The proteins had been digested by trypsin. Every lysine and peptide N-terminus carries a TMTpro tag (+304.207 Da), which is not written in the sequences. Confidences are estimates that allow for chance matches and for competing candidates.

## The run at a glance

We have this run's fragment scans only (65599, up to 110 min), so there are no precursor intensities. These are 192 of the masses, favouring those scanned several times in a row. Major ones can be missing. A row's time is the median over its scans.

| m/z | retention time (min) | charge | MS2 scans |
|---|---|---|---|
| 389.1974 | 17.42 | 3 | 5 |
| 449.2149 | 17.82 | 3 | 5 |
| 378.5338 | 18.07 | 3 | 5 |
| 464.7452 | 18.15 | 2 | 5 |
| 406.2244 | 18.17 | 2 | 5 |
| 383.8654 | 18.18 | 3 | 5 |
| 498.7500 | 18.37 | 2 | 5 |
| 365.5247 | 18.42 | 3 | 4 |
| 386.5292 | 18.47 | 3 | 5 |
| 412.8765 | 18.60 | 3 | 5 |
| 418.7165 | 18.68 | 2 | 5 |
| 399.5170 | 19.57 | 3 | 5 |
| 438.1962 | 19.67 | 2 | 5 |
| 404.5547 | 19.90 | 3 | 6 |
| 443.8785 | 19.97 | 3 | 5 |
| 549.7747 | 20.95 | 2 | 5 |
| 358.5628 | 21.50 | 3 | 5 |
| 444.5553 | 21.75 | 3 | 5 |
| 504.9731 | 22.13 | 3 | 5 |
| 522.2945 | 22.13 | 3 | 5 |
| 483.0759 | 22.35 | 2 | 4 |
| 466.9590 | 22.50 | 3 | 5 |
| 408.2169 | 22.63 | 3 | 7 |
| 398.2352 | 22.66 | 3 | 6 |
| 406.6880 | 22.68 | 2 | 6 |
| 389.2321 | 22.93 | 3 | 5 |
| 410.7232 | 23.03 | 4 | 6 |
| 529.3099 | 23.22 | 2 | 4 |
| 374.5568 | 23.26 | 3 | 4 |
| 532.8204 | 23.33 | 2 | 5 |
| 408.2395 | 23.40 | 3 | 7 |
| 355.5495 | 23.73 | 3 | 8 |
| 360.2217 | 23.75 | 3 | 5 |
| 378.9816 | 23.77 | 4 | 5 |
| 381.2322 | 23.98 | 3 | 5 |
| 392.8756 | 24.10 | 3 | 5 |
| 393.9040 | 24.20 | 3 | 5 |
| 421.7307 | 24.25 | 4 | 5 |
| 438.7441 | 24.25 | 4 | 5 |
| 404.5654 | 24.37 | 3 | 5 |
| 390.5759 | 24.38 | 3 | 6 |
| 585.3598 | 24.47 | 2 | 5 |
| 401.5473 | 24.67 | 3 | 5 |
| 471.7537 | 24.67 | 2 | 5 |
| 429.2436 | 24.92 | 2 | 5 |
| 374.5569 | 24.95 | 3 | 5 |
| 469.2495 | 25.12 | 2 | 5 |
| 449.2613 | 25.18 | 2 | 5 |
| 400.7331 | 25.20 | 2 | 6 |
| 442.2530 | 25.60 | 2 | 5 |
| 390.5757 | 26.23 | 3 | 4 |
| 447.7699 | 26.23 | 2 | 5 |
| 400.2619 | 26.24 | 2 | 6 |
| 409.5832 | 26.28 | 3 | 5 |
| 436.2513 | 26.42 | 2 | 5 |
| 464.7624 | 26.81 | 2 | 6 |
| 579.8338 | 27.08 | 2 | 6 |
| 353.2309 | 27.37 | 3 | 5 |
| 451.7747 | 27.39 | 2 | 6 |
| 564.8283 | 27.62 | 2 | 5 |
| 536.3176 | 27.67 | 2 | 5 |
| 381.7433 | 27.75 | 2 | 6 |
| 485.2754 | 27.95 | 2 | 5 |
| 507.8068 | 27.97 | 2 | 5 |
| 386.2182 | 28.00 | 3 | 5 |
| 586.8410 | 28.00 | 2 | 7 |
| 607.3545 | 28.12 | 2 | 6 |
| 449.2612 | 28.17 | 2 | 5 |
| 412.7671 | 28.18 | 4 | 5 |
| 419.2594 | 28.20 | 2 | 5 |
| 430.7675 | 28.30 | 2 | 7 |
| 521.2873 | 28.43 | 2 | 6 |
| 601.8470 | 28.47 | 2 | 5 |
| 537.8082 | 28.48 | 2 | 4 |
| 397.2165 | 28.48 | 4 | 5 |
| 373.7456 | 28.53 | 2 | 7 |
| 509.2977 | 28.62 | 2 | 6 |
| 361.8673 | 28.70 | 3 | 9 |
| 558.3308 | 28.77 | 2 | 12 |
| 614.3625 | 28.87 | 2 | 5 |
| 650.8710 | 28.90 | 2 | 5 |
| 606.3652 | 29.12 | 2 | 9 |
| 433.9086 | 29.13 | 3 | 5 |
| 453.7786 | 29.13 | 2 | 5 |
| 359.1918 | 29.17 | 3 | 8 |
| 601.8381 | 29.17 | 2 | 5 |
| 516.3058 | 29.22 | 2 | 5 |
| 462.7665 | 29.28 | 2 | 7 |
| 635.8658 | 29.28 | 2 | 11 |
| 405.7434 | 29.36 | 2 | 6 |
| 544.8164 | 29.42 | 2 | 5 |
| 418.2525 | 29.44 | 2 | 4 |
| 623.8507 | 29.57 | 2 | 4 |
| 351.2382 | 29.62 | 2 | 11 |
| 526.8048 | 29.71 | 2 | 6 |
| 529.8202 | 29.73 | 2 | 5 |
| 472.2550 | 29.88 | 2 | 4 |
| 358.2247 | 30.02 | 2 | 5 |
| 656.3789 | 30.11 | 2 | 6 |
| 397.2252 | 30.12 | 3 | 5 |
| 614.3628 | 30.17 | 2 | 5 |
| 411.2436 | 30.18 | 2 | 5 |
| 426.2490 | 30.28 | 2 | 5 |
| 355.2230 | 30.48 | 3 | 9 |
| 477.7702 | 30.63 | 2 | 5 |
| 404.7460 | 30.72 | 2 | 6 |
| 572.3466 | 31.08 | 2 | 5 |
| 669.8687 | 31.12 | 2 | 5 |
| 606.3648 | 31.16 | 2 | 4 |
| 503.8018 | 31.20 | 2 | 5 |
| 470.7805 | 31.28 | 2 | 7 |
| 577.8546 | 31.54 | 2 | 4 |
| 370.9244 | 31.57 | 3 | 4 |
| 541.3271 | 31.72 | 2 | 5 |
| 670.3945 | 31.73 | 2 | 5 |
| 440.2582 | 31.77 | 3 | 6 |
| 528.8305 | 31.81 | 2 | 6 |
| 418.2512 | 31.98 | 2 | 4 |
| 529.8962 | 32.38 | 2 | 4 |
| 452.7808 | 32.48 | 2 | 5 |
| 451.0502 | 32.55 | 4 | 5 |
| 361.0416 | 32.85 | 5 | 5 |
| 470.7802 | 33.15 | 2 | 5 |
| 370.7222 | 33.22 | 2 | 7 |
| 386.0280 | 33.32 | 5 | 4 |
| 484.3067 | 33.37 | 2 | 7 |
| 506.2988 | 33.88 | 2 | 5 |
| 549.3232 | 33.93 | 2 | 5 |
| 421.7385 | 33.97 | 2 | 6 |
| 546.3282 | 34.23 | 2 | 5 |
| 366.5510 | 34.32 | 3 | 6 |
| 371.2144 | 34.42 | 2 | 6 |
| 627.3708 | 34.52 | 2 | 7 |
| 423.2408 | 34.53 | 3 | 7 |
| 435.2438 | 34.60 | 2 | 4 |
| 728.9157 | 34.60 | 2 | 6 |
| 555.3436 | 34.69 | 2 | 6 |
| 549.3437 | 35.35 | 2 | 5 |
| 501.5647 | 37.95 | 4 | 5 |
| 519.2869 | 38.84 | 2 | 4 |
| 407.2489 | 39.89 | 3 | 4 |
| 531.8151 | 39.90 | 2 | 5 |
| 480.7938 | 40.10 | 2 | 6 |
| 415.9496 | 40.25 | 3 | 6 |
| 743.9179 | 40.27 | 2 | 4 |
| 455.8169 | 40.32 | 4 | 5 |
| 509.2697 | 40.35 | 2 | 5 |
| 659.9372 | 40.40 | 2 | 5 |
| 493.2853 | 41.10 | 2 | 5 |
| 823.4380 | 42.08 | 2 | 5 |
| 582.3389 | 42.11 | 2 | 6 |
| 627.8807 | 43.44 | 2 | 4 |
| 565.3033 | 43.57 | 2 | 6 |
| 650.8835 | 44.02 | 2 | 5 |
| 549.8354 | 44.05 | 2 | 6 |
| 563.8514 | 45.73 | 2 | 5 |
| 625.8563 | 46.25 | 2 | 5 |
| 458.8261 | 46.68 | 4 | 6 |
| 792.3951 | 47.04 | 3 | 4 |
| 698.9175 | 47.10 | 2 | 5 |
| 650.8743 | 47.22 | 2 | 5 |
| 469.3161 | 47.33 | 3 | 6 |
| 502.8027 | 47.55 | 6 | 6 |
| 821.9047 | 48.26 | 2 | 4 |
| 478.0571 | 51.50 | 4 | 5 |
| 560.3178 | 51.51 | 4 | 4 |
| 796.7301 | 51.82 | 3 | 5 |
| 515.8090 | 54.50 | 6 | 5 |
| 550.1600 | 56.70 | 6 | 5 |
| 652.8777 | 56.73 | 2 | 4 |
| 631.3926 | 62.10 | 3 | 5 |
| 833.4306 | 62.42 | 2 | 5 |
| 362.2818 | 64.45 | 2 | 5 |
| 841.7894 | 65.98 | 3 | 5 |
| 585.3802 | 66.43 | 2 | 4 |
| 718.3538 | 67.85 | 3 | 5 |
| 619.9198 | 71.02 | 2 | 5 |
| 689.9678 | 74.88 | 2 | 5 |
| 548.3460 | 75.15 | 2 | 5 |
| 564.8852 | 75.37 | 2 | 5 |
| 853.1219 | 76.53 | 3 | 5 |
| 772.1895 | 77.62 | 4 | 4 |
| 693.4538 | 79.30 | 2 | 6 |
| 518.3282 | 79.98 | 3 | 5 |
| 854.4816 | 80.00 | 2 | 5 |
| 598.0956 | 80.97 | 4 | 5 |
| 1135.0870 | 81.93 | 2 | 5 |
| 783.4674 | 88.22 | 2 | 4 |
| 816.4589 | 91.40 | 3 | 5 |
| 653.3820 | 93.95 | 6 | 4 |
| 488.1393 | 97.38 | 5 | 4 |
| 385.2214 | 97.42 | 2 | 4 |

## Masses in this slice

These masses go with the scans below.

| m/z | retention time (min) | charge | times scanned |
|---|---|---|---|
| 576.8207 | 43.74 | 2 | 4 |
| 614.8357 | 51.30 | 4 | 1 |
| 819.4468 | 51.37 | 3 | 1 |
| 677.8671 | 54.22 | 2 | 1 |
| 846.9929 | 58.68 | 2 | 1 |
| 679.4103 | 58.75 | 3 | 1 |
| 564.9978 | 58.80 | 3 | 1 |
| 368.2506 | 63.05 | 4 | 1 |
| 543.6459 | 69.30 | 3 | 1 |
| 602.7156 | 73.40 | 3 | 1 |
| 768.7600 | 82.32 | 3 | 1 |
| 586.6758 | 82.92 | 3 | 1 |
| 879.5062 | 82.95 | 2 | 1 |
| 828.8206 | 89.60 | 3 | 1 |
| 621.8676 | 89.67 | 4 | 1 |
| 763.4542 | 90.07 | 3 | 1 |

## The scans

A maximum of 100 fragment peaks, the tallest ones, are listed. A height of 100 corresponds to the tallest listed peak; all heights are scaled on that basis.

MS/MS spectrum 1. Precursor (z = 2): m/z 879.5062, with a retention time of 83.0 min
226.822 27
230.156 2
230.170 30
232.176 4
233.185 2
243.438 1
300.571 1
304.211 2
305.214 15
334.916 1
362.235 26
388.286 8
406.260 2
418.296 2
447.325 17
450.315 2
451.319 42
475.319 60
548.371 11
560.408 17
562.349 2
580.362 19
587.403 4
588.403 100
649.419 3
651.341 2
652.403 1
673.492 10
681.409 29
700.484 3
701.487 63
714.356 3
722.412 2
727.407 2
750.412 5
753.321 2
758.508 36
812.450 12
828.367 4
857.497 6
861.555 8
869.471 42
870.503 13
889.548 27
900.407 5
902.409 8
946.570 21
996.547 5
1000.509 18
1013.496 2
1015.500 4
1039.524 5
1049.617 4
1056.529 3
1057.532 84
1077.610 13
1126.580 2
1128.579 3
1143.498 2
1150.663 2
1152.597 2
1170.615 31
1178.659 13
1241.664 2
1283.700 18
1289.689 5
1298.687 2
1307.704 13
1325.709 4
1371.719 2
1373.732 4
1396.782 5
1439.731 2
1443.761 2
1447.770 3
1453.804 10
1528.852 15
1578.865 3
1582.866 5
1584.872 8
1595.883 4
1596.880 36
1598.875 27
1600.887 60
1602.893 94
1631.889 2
Assignment: GLLIGMGMTEK [0.90]
Assignments:
* 305.214 = tag ion
* 362.235 = b1
* 447.325 = a2
* 451.319 = y1
* 475.319 = b2
* 560.408 = a3
* 562.349 = y2-H2O
* 580.362 = y2
* 588.403 = b3
* 673.492 = a4
* 681.409 = y3
* 701.487 = b4
* 758.508 = b5
* 812.450 = y4
* 861.555 = a6
* 869.471 = y5
* 870.503 = prec-H2O^2+
* 889.548 = b6
* 946.570 = b7
* 1000.509 = y6
* 1039.524 = y7-H2O
* 1049.617 = a8
* 1057.532 = y7
* 1077.610 = b8
* 1150.663 = a9
* 1152.597 = y8-H2O
* 1170.615 = y8
* 1178.659 = b9
* 1283.700 = y9
* 1289.689 = b10-H2O
* 1307.704 = b10
* 1396.782 = y10
Looks chimeric with: TNMVVFLTPK, charge 2, m/z 879.53; its peaks: y2 548.371, y3 649.419, b3 651.341, b4 750.412, b6 996.547

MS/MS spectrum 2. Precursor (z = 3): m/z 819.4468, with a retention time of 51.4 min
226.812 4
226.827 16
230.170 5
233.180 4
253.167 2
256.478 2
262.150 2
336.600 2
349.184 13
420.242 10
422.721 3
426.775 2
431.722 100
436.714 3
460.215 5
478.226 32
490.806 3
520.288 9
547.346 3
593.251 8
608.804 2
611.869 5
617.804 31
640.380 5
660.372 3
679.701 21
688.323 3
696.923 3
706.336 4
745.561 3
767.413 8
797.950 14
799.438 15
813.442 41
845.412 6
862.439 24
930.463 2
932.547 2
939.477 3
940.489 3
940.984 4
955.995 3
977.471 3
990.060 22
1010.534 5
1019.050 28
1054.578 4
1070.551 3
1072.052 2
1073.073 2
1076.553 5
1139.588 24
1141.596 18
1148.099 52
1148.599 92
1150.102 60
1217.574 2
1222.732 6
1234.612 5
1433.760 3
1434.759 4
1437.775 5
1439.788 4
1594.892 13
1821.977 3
Assignment: DKQIEGISDIRDESSR [0.99]
Assignments:
* 262.150 = y2
* 349.184 = y3
* 420.242 = b1
* 422.721 = y7-H2O^2+
* 426.775 = b2^2+
* 431.722 = y7^2+
* 460.215 = y4-H2O
* 478.226 = y4
* 490.806 = b3^2+
* 547.346 = b4^2+
* 593.251 = y5
* 608.804 = y11-H2O^2+
* 611.869 = b5^2+
* 617.804 = y11^2+
* 640.380 = b6^2+
* 679.701 = y15^3+
* 696.923 = b7^2+
* 797.950 = b9^2+
* 813.442 = prec-H2O^3+
* 845.412 = y7-NH3
* 862.439 = y7
* 932.547 = b11^2+
* 977.471 = y8
* 990.060 = b12^2+
* 1010.534 = y15-NH3^2+
* 1019.050 = y15^2+
* 1054.578 = b13^2+
* 1217.574 = y11-NH3
* 1222.732 = b5
* 1234.612 = y11
* 1594.892 = b9

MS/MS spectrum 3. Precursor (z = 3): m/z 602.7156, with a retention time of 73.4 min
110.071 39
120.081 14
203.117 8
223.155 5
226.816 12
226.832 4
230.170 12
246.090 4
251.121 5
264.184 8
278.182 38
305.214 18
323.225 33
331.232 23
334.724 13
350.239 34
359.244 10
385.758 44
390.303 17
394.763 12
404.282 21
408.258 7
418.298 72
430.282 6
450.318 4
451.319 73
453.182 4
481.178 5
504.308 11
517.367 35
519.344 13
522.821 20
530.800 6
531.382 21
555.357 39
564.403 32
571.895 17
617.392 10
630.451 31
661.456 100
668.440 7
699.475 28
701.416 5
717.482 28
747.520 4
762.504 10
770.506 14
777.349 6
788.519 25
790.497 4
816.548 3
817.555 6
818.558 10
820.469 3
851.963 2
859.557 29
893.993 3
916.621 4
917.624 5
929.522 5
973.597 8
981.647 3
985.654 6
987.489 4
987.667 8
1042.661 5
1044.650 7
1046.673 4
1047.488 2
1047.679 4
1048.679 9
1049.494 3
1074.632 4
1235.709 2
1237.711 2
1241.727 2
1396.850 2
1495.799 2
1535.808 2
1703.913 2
Assignment: VILSAANATPIK [0.99]
Assignments:
* 305.214 = tag ion
* 331.232 = y3^2+
* 404.282 = b1
* 451.319 = y1
* 517.367 = b2
* 564.403 = y2
* 630.451 = b3
* 661.456 = y3
* 699.475 = b4-H2O
* 717.482 = b4
* 762.504 = y4
* 770.506 = b5-H2O
* 788.519 = b5
* 859.557 = b6
* 973.597 = b7

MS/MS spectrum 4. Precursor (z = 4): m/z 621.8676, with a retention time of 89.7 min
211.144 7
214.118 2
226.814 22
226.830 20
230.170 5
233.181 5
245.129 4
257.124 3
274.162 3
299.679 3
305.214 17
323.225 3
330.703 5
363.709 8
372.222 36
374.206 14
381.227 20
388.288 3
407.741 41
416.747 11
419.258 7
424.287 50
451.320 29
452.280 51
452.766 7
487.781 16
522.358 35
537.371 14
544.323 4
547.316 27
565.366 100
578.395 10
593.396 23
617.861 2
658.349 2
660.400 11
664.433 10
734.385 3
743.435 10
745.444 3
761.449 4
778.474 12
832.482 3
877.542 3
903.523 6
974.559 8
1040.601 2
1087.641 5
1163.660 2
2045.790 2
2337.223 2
Assignment: NQLTAAALFPLYVNAAAK [0.99]
Assignments:
* 214.118 = AAA internal
* 257.124 = NAA internal
* 305.214 = tag ion
* 374.206 = PLY internal
* 381.227 = y5-NH3^2+
* 419.258 = b1
* 451.320 = y1
* 522.358 = y2
* 547.316 = b2
* 593.396 = y3
* 660.400 = b3
* 664.433 = y4
* 743.435 = b4-H2O
* 761.449 = b4
* 778.474 = y5
* 832.482 = b5
* 877.542 = y6
* 903.523 = b6
* 974.559 = b7
* 1040.601 = y7
* 1087.641 = b8

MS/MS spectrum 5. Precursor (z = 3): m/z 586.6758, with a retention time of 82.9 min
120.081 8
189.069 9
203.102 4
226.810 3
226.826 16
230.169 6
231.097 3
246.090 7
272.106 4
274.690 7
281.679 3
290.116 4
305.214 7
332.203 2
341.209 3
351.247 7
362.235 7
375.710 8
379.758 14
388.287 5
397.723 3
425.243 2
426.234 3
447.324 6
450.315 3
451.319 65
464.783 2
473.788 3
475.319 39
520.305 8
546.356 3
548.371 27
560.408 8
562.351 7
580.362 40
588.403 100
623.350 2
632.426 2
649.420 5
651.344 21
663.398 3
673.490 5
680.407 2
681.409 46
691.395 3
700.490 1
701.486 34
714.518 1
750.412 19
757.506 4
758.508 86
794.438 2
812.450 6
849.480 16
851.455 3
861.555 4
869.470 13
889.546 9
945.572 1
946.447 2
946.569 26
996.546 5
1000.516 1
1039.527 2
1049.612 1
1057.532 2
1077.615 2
The same neutral mass as scan 1, at another charge and at about the same time. Shared peaks include that scan's b8, y1, y2, y3, y4, y5, y6 and y7.
Assignment: GLLIGMGMTEK [0.99]
Assignments:
* 189.069 = GM internal
* 203.102 = TE-CO internal
* 231.097 = TE internal
* 246.090 = GMG internal
* 272.106 = GMT-H2O internal
* 281.679 = y2-H2O^2+
* 290.116 = GMT internal
* 305.214 = tag ion
* 332.203 = y3-H2O^2+
* 341.209 = y3^2+
* 362.235 = b1
* 397.723 = y4-H2O^2+
* 426.234 = y5-H2O^2+
* 447.324 = a2
* 451.319 = y1
* 475.319 = b2
* 560.408 = a3
* 562.351 = y2-H2O
* 580.362 = y2
* 588.403 = b3
* 663.398 = y3-H2O
* 673.490 = a4
* 681.409 = y3
* 701.486 = b4
* 758.508 = b5
* 794.438 = y4-H2O
* 812.450 = y4
* 851.455 = y5-H2O
* 861.555 = a6
* 869.470 = y5
* 889.546 = b6
* 946.569 = b7
* 1000.516 = y6
* 1039.527 = y7-H2O
* 1049.612 = a8
* 1057.532 = y7
* 1077.615 = b8

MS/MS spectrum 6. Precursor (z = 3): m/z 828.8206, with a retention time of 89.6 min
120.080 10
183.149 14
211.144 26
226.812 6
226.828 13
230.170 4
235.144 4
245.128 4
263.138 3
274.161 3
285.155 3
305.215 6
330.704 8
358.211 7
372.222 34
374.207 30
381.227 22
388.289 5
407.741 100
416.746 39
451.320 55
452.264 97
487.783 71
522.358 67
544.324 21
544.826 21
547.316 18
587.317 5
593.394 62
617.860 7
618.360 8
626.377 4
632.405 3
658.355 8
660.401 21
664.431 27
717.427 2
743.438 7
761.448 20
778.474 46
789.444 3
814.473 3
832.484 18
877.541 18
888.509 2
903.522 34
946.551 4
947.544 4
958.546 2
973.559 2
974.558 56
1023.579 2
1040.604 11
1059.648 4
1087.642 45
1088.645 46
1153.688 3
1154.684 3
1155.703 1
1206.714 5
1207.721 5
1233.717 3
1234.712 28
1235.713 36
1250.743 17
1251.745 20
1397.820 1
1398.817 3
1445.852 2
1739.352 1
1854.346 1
Same neutral mass as scan 4, in a different charge state and at about the same time. Shared peaks include that scan's b8, y1, y2, y3, y4, y5, y6 and y7.
Assignment: NQLTAAALFPLYVNAAAK [0.99]
Assignments:
* 120.080 = immonium F
* 183.149 = PL-CO internal
* 211.144 = PL internal
* 235.144 = YV-CO internal
* 245.128 = FP internal
* 263.138 = YV internal
* 285.155 = VNA internal
* 305.215 = tag ion
* 358.211 = LFP internal
* 374.207 = PLY internal
* 381.227 = y5-NH3^2+
* 451.320 = y1
* 522.358 = y2
* 547.316 = b2
* 587.317 = PLYVN internal
* 593.394 = y3
* 632.405 = a3
* 658.355 = PLYVNA internal
* 660.401 = b3
* 664.431 = y4
* 743.438 = b4-H2O
* 761.448 = b4
* 778.474 = y5
* 814.473 = b5-H2O
* 832.484 = b5
* 877.541 = y6
* 903.522 = b6
* 974.558 = b7
* 1023.579 = y7-NH3
* 1040.604 = y7
* 1059.648 = a8
* 1087.642 = b8
* 1088.645 = b8 13C
* 1153.688 = y8
* 1154.684 = y8 13C
* 1206.714 = a9
* 1207.721 = a9 13C
* 1233.717 = y9-NH3
* 1234.712 = b9
* 1235.713 = b9 13C
* 1250.743 = y9
* 1251.745 = y9 13C
* 1397.820 = y10

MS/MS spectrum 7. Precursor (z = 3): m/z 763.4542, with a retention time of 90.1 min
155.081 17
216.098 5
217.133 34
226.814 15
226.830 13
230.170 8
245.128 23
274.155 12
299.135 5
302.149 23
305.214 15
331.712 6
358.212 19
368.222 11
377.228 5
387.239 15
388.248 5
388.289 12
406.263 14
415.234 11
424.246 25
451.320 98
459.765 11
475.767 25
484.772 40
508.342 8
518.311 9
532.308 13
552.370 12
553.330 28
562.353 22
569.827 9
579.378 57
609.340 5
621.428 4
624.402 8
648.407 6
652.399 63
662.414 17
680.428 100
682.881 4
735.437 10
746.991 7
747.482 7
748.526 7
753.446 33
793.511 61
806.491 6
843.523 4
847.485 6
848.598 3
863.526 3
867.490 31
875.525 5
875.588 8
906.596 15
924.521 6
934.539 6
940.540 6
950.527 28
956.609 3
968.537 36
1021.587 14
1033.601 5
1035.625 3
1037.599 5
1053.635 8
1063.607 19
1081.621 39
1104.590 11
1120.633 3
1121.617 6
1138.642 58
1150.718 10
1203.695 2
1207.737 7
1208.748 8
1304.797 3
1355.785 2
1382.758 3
Assignment: TFVTNTLGPFLLTQK [0.99]
Assignments:
* 155.081 = GP internal
* 216.098 = TN internal
* 217.133 = PF-CO internal
* 245.128 = PF internal
* 302.149 = GPF internal
* 305.214 = tag ion
* 331.712 = y3-H2O^2+
* 358.212 = PFL internal
* 406.263 = b1
* 415.234 = LGPF internal
* 451.320 = y1
* 553.330 = b2
* 562.353 = y2-NH3
* 579.378 = y2
* 624.402 = a3
* 652.399 = b3
* 662.414 = y3-H2O
* 680.428 = y3
* 735.437 = b4-H2O
* 753.446 = b4
* 793.511 = y4
* 867.490 = b5
* 906.596 = y5
* 940.540 = a6
* 950.527 = b6-H2O
* 968.537 = b6
* 1063.607 = b7-H2O
* 1081.621 = b7
* 1120.633 = b8-H2O
* 1121.617 = b8-NH3
* 1138.642 = b8
* 1150.718 = y7
* 1207.737 = y8
* 1208.748 = y8 13C
* 1382.758 = b10

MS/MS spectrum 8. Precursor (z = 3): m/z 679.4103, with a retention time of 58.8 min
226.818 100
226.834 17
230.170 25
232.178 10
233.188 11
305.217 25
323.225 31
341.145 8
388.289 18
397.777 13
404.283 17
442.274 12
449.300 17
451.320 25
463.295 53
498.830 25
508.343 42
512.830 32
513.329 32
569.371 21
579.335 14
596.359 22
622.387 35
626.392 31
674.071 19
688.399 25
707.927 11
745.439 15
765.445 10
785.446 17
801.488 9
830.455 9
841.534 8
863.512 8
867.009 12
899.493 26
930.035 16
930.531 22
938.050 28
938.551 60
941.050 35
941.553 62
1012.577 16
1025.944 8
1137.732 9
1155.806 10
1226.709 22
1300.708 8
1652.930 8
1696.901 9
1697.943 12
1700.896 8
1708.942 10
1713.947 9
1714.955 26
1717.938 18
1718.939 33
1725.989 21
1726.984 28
Assignment: KGMVLNYNGK [0.99]
Assignments:
* 305.217 = tag ion
* 397.777 = b2^2+
* 451.320 = y1
* 463.295 = b3^2+
* 508.343 = y2
* 512.830 = b4^2+
* 513.329 = b4^2+ 13C
* 569.371 = b5^2+
* 622.387 = y3
* 626.392 = b6^2+
* 707.927 = b7^2+
* 785.446 = y4
* 899.493 = y5
* 1012.577 = y6
* 1137.732 = b5

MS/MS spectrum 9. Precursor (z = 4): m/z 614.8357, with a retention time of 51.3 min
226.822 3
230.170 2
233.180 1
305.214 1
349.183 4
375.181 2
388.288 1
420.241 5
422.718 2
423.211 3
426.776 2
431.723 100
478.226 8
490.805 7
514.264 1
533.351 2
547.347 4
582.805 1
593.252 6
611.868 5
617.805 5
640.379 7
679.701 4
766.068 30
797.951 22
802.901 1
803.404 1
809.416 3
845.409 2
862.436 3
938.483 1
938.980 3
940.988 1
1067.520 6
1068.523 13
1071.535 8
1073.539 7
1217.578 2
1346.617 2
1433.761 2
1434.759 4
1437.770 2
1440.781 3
Same neutral mass as scan 2, in a different charge state and at about the same time. The peaks in common include that scan's b9^2+, y3, y4, y5, y7, y7^2+, y11^2+ and y15^3+.
Assignment: DKQIEGISDIRDESSR [0.99]
Assignments:
* 305.214 = tag ion
* 349.183 = y3
* 375.181 = y6^2+
* 420.241 = b1
* 422.718 = y7-H2O^2+
* 423.211 = y7-NH3^2+
* 426.776 = b2^2+
* 431.723 = y7^2+
* 478.226 = y4
* 490.805 = b3^2+
* 514.264 = IRDE internal
* 547.347 = b4^2+
* 593.252 = y5
* 611.868 = b5^2+
* 617.805 = y11^2+
* 640.379 = b6^2+
* 679.701 = y15^3+
* 797.951 = b9^2+
* 802.901 = y14^2+
* 803.404 = y14^2+ 13C
* 845.409 = y7-NH3
* 862.436 = y7
* 1217.578 = y11-NH3
* 1346.617 = y12-NH3

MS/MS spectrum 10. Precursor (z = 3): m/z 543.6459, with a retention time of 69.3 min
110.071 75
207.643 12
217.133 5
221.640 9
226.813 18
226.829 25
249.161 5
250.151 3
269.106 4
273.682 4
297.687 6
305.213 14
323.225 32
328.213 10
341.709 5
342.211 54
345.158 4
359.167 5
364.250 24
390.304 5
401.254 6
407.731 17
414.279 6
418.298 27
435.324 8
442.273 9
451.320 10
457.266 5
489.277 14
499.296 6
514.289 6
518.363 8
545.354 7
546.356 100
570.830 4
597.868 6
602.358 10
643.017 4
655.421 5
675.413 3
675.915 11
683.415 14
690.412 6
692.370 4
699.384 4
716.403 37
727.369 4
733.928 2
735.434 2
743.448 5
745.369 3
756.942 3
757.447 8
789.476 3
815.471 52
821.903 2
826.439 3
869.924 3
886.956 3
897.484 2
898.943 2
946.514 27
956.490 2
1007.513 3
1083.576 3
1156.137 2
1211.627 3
Assignment: LQHMVNILNSR [0.95]
Assignments:
* 110.071 = immonium H
* 269.106 = HM internal
* 305.213 = tag ion
* 342.211 = b3^2+
* 345.158 = MVN internal
* 359.167 = y3-NH3
* 390.304 = a1
* 407.731 = b4^2+
* 418.298 = b1
* 457.266 = b5^2+
* 489.277 = y4
* 514.289 = b6^2+
* 518.363 = a2
* 546.356 = b2
* 570.830 = b7^2+
* 602.358 = y5
* 655.421 = a3
* 683.415 = b3
* 699.384 = y6-NH3
* 716.403 = y6
* 815.471 = y7
* 946.514 = y8
* 1083.576 = y9
* 1211.627 = y10

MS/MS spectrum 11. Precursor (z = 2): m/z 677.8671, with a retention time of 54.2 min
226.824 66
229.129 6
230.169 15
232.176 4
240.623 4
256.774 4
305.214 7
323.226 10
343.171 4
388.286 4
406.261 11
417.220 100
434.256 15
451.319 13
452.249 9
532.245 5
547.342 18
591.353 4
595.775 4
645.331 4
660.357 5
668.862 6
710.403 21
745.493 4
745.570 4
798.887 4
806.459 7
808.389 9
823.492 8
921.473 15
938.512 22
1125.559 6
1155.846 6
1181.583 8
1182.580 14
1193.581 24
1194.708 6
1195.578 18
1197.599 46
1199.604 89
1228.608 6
Assignment: ELYLDGNAR [0.99]
Assignments:
* 229.129 = y2-NH3
* 305.214 = tag ion
* 343.171 = y3-NH3
* 406.261 = a1
* 417.220 = y4
* 434.256 = b1
* 532.245 = y5
* 547.342 = b2
* 645.331 = y6
* 668.862 = prec-H2O^2+
* 710.403 = b3
* 808.389 = y7
* 823.492 = b4
* 921.473 = y8
* 938.512 = b5

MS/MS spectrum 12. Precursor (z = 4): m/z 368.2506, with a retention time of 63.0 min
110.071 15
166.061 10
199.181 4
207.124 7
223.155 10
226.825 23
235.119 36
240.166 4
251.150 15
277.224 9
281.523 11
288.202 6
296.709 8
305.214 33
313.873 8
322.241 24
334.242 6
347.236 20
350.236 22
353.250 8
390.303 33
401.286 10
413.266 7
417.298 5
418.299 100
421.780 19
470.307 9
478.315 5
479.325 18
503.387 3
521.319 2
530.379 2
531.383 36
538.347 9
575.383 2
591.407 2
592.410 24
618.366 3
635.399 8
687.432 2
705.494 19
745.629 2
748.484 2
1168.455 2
Assignment: unknown

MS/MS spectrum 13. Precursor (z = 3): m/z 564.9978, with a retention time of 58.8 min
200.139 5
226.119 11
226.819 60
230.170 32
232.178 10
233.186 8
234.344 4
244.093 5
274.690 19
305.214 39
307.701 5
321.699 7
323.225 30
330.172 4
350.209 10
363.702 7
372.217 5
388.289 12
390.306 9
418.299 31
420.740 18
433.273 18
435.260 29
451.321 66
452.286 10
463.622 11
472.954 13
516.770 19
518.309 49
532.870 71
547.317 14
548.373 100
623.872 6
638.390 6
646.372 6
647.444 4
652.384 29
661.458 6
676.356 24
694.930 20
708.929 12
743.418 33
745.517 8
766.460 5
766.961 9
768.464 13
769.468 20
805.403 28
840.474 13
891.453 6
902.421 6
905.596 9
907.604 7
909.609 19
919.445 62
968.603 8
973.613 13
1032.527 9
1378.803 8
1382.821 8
Assignment: QNEENLLPK [0.99]
Assignments:
* 274.690 = y2^2+
* 305.214 = tag ion
* 433.273 = b1
* 451.321 = y1
* 547.317 = b2
* 548.373 = y2
* 661.458 = y3
* 676.356 = b3
* 805.403 = b4
* 891.453 = a5
* 902.421 = b5-NH3
* 919.445 = b5
* 1032.527 = b6

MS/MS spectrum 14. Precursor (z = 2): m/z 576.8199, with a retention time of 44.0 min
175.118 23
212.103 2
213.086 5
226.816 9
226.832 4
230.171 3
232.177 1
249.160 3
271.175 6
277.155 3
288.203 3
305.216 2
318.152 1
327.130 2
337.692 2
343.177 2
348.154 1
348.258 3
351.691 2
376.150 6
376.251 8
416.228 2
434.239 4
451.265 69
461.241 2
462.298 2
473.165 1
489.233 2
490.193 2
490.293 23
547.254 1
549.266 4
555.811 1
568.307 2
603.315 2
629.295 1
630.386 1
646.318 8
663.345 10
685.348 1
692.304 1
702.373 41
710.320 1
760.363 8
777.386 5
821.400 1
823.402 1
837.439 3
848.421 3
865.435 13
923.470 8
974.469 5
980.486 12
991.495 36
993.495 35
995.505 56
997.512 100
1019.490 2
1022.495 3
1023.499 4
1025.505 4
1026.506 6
Assignment: ANPDYLR [0.98]
Assignments:
* 175.118 = y1
* 212.103 = NP internal
* 213.086 = PD internal
* 249.160 = YL-CO internal
* 271.175 = y2-NH3
* 277.155 = YL internal
* 288.203 = y2
* 305.216 = tag ion
* 327.130 = NPD internal
* 348.258 = a1
* 376.150 = PDY internal
* 376.251 = b1
* 434.239 = y3-NH3
* 451.265 = y3
* 462.298 = a2
* 489.233 = PDYL internal
* 490.193 = NPDY internal
* 490.293 = b2
* 549.266 = y4-NH3
* 568.307 = prec-NH3^2+
* 646.318 = y5-NH3
* 663.345 = y5
* 685.348 = b4-NH3
* 702.373 = b4
* 760.363 = y6-NH3
* 777.386 = y6
* 837.439 = a5
* 865.435 = b5

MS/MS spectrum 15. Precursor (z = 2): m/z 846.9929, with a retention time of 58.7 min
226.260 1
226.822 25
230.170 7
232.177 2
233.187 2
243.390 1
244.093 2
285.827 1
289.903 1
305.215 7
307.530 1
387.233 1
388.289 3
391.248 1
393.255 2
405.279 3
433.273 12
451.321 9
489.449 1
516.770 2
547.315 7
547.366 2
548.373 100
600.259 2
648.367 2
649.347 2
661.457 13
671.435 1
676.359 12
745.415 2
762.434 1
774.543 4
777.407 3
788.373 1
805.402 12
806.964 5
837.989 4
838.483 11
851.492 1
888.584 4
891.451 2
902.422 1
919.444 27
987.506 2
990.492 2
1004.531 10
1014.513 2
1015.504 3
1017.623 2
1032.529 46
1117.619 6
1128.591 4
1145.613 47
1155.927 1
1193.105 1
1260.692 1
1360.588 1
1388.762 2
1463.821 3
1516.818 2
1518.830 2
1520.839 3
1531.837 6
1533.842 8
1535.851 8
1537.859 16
Same neutral mass as scan 13, at another charge and at about the same time. Shared peaks include that scan's b2, b3, b4, b5, b6, y1, y2 and y3.
Assignment: QNEENLLPK [0.99]
Assignments:
* 244.093 = NE internal
* 305.215 = tag ion
* 405.279 = a1
* 433.273 = b1
* 451.321 = y1
* 547.315 = b2
* 548.373 = y2
* 648.367 = a3
* 661.457 = y3
* 676.359 = b3
* 774.543 = y4
* 777.407 = a4
* 788.373 = b4-NH3
* 805.402 = b4
* 837.989 = prec-H2O^2+
* 838.483 = prec-NH3^2+
* 888.584 = y5
* 891.451 = a5
* 902.422 = b5-NH3
* 919.444 = b5
* 1004.531 = a6
* 1014.513 = b6-H2O
* 1015.504 = b6-NH3
* 1017.623 = y6
* 1032.529 = b6
* 1117.619 = a7
* 1128.591 = b7-NH3
* 1145.613 = b7

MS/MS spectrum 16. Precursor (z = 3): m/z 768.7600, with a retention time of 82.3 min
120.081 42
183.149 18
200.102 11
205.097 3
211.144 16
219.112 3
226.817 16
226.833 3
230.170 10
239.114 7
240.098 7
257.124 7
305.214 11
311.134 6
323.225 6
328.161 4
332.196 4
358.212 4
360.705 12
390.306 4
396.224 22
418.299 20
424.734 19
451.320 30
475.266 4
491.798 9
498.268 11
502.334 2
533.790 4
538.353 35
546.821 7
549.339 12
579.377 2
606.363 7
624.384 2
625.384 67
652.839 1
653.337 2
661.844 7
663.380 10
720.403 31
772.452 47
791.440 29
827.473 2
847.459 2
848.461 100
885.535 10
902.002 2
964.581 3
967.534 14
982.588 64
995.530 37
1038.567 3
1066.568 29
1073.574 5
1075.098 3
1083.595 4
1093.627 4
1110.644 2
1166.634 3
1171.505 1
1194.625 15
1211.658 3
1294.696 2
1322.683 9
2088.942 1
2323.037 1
Assignment: LMGGGAGFAQQPLFSSK [0.99]
Assignments:
* 120.081 = immonium F
* 183.149 = PL-CO internal
* 200.102 = AQ internal
* 205.097 = GF internal
* 211.144 = PL internal
* 219.112 = FA internal
* 257.124 = QQ internal
* 305.214 = tag ion
* 328.161 = AQQ internal
* 358.212 = PLF internal
* 390.306 = a1
* 418.299 = b1
* 451.320 = y1
* 491.798 = y6^2+
* 538.353 = y2
* 546.821 = y7-H2O^2+
* 549.339 = b2
* 606.363 = b3
* 625.384 = y3
* 663.380 = b4
* 720.403 = b5
* 772.452 = y4
* 791.440 = b6
* 848.461 = b7
* 885.535 = y5
* 964.581 = y6-H2O
* 967.534 = a8
* 982.588 = y6
* 995.530 = b8
* 1038.567 = a9
* 1066.568 = b9
* 1093.627 = y7-NH3
* 1110.644 = y7
* 1166.634 = a10
* 1194.625 = b10
* 1294.696 = a11
* 1322.683 = b11

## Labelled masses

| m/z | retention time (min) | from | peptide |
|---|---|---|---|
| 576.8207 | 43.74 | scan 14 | ANPDYLR |
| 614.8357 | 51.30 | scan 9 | DKQIEGISDIRDESSR |
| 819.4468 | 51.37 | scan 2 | DKQIEGISDIRDESSR |
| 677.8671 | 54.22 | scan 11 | ELYLDGNAR |
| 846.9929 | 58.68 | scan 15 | QNEENLLPK |
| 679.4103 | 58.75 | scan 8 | KGMVLNYNGK |
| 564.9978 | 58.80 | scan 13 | QNEENLLPK |
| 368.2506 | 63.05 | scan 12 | unlabelled |
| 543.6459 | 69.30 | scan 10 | LQHMVNILNSR |
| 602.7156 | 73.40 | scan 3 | VILSAANATPIK |
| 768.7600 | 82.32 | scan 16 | LMGGGAGFAQQPLFSSK |
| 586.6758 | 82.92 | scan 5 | GLLIGMGMTEK |
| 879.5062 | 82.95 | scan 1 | GLLIGMGMTEK |
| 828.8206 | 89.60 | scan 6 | NQLTAAALFPLYVNAAAK |
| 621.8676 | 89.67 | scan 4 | NQLTAAALFPLYVNAAAK |
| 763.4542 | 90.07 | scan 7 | TFVTNTLGPFLLTQK |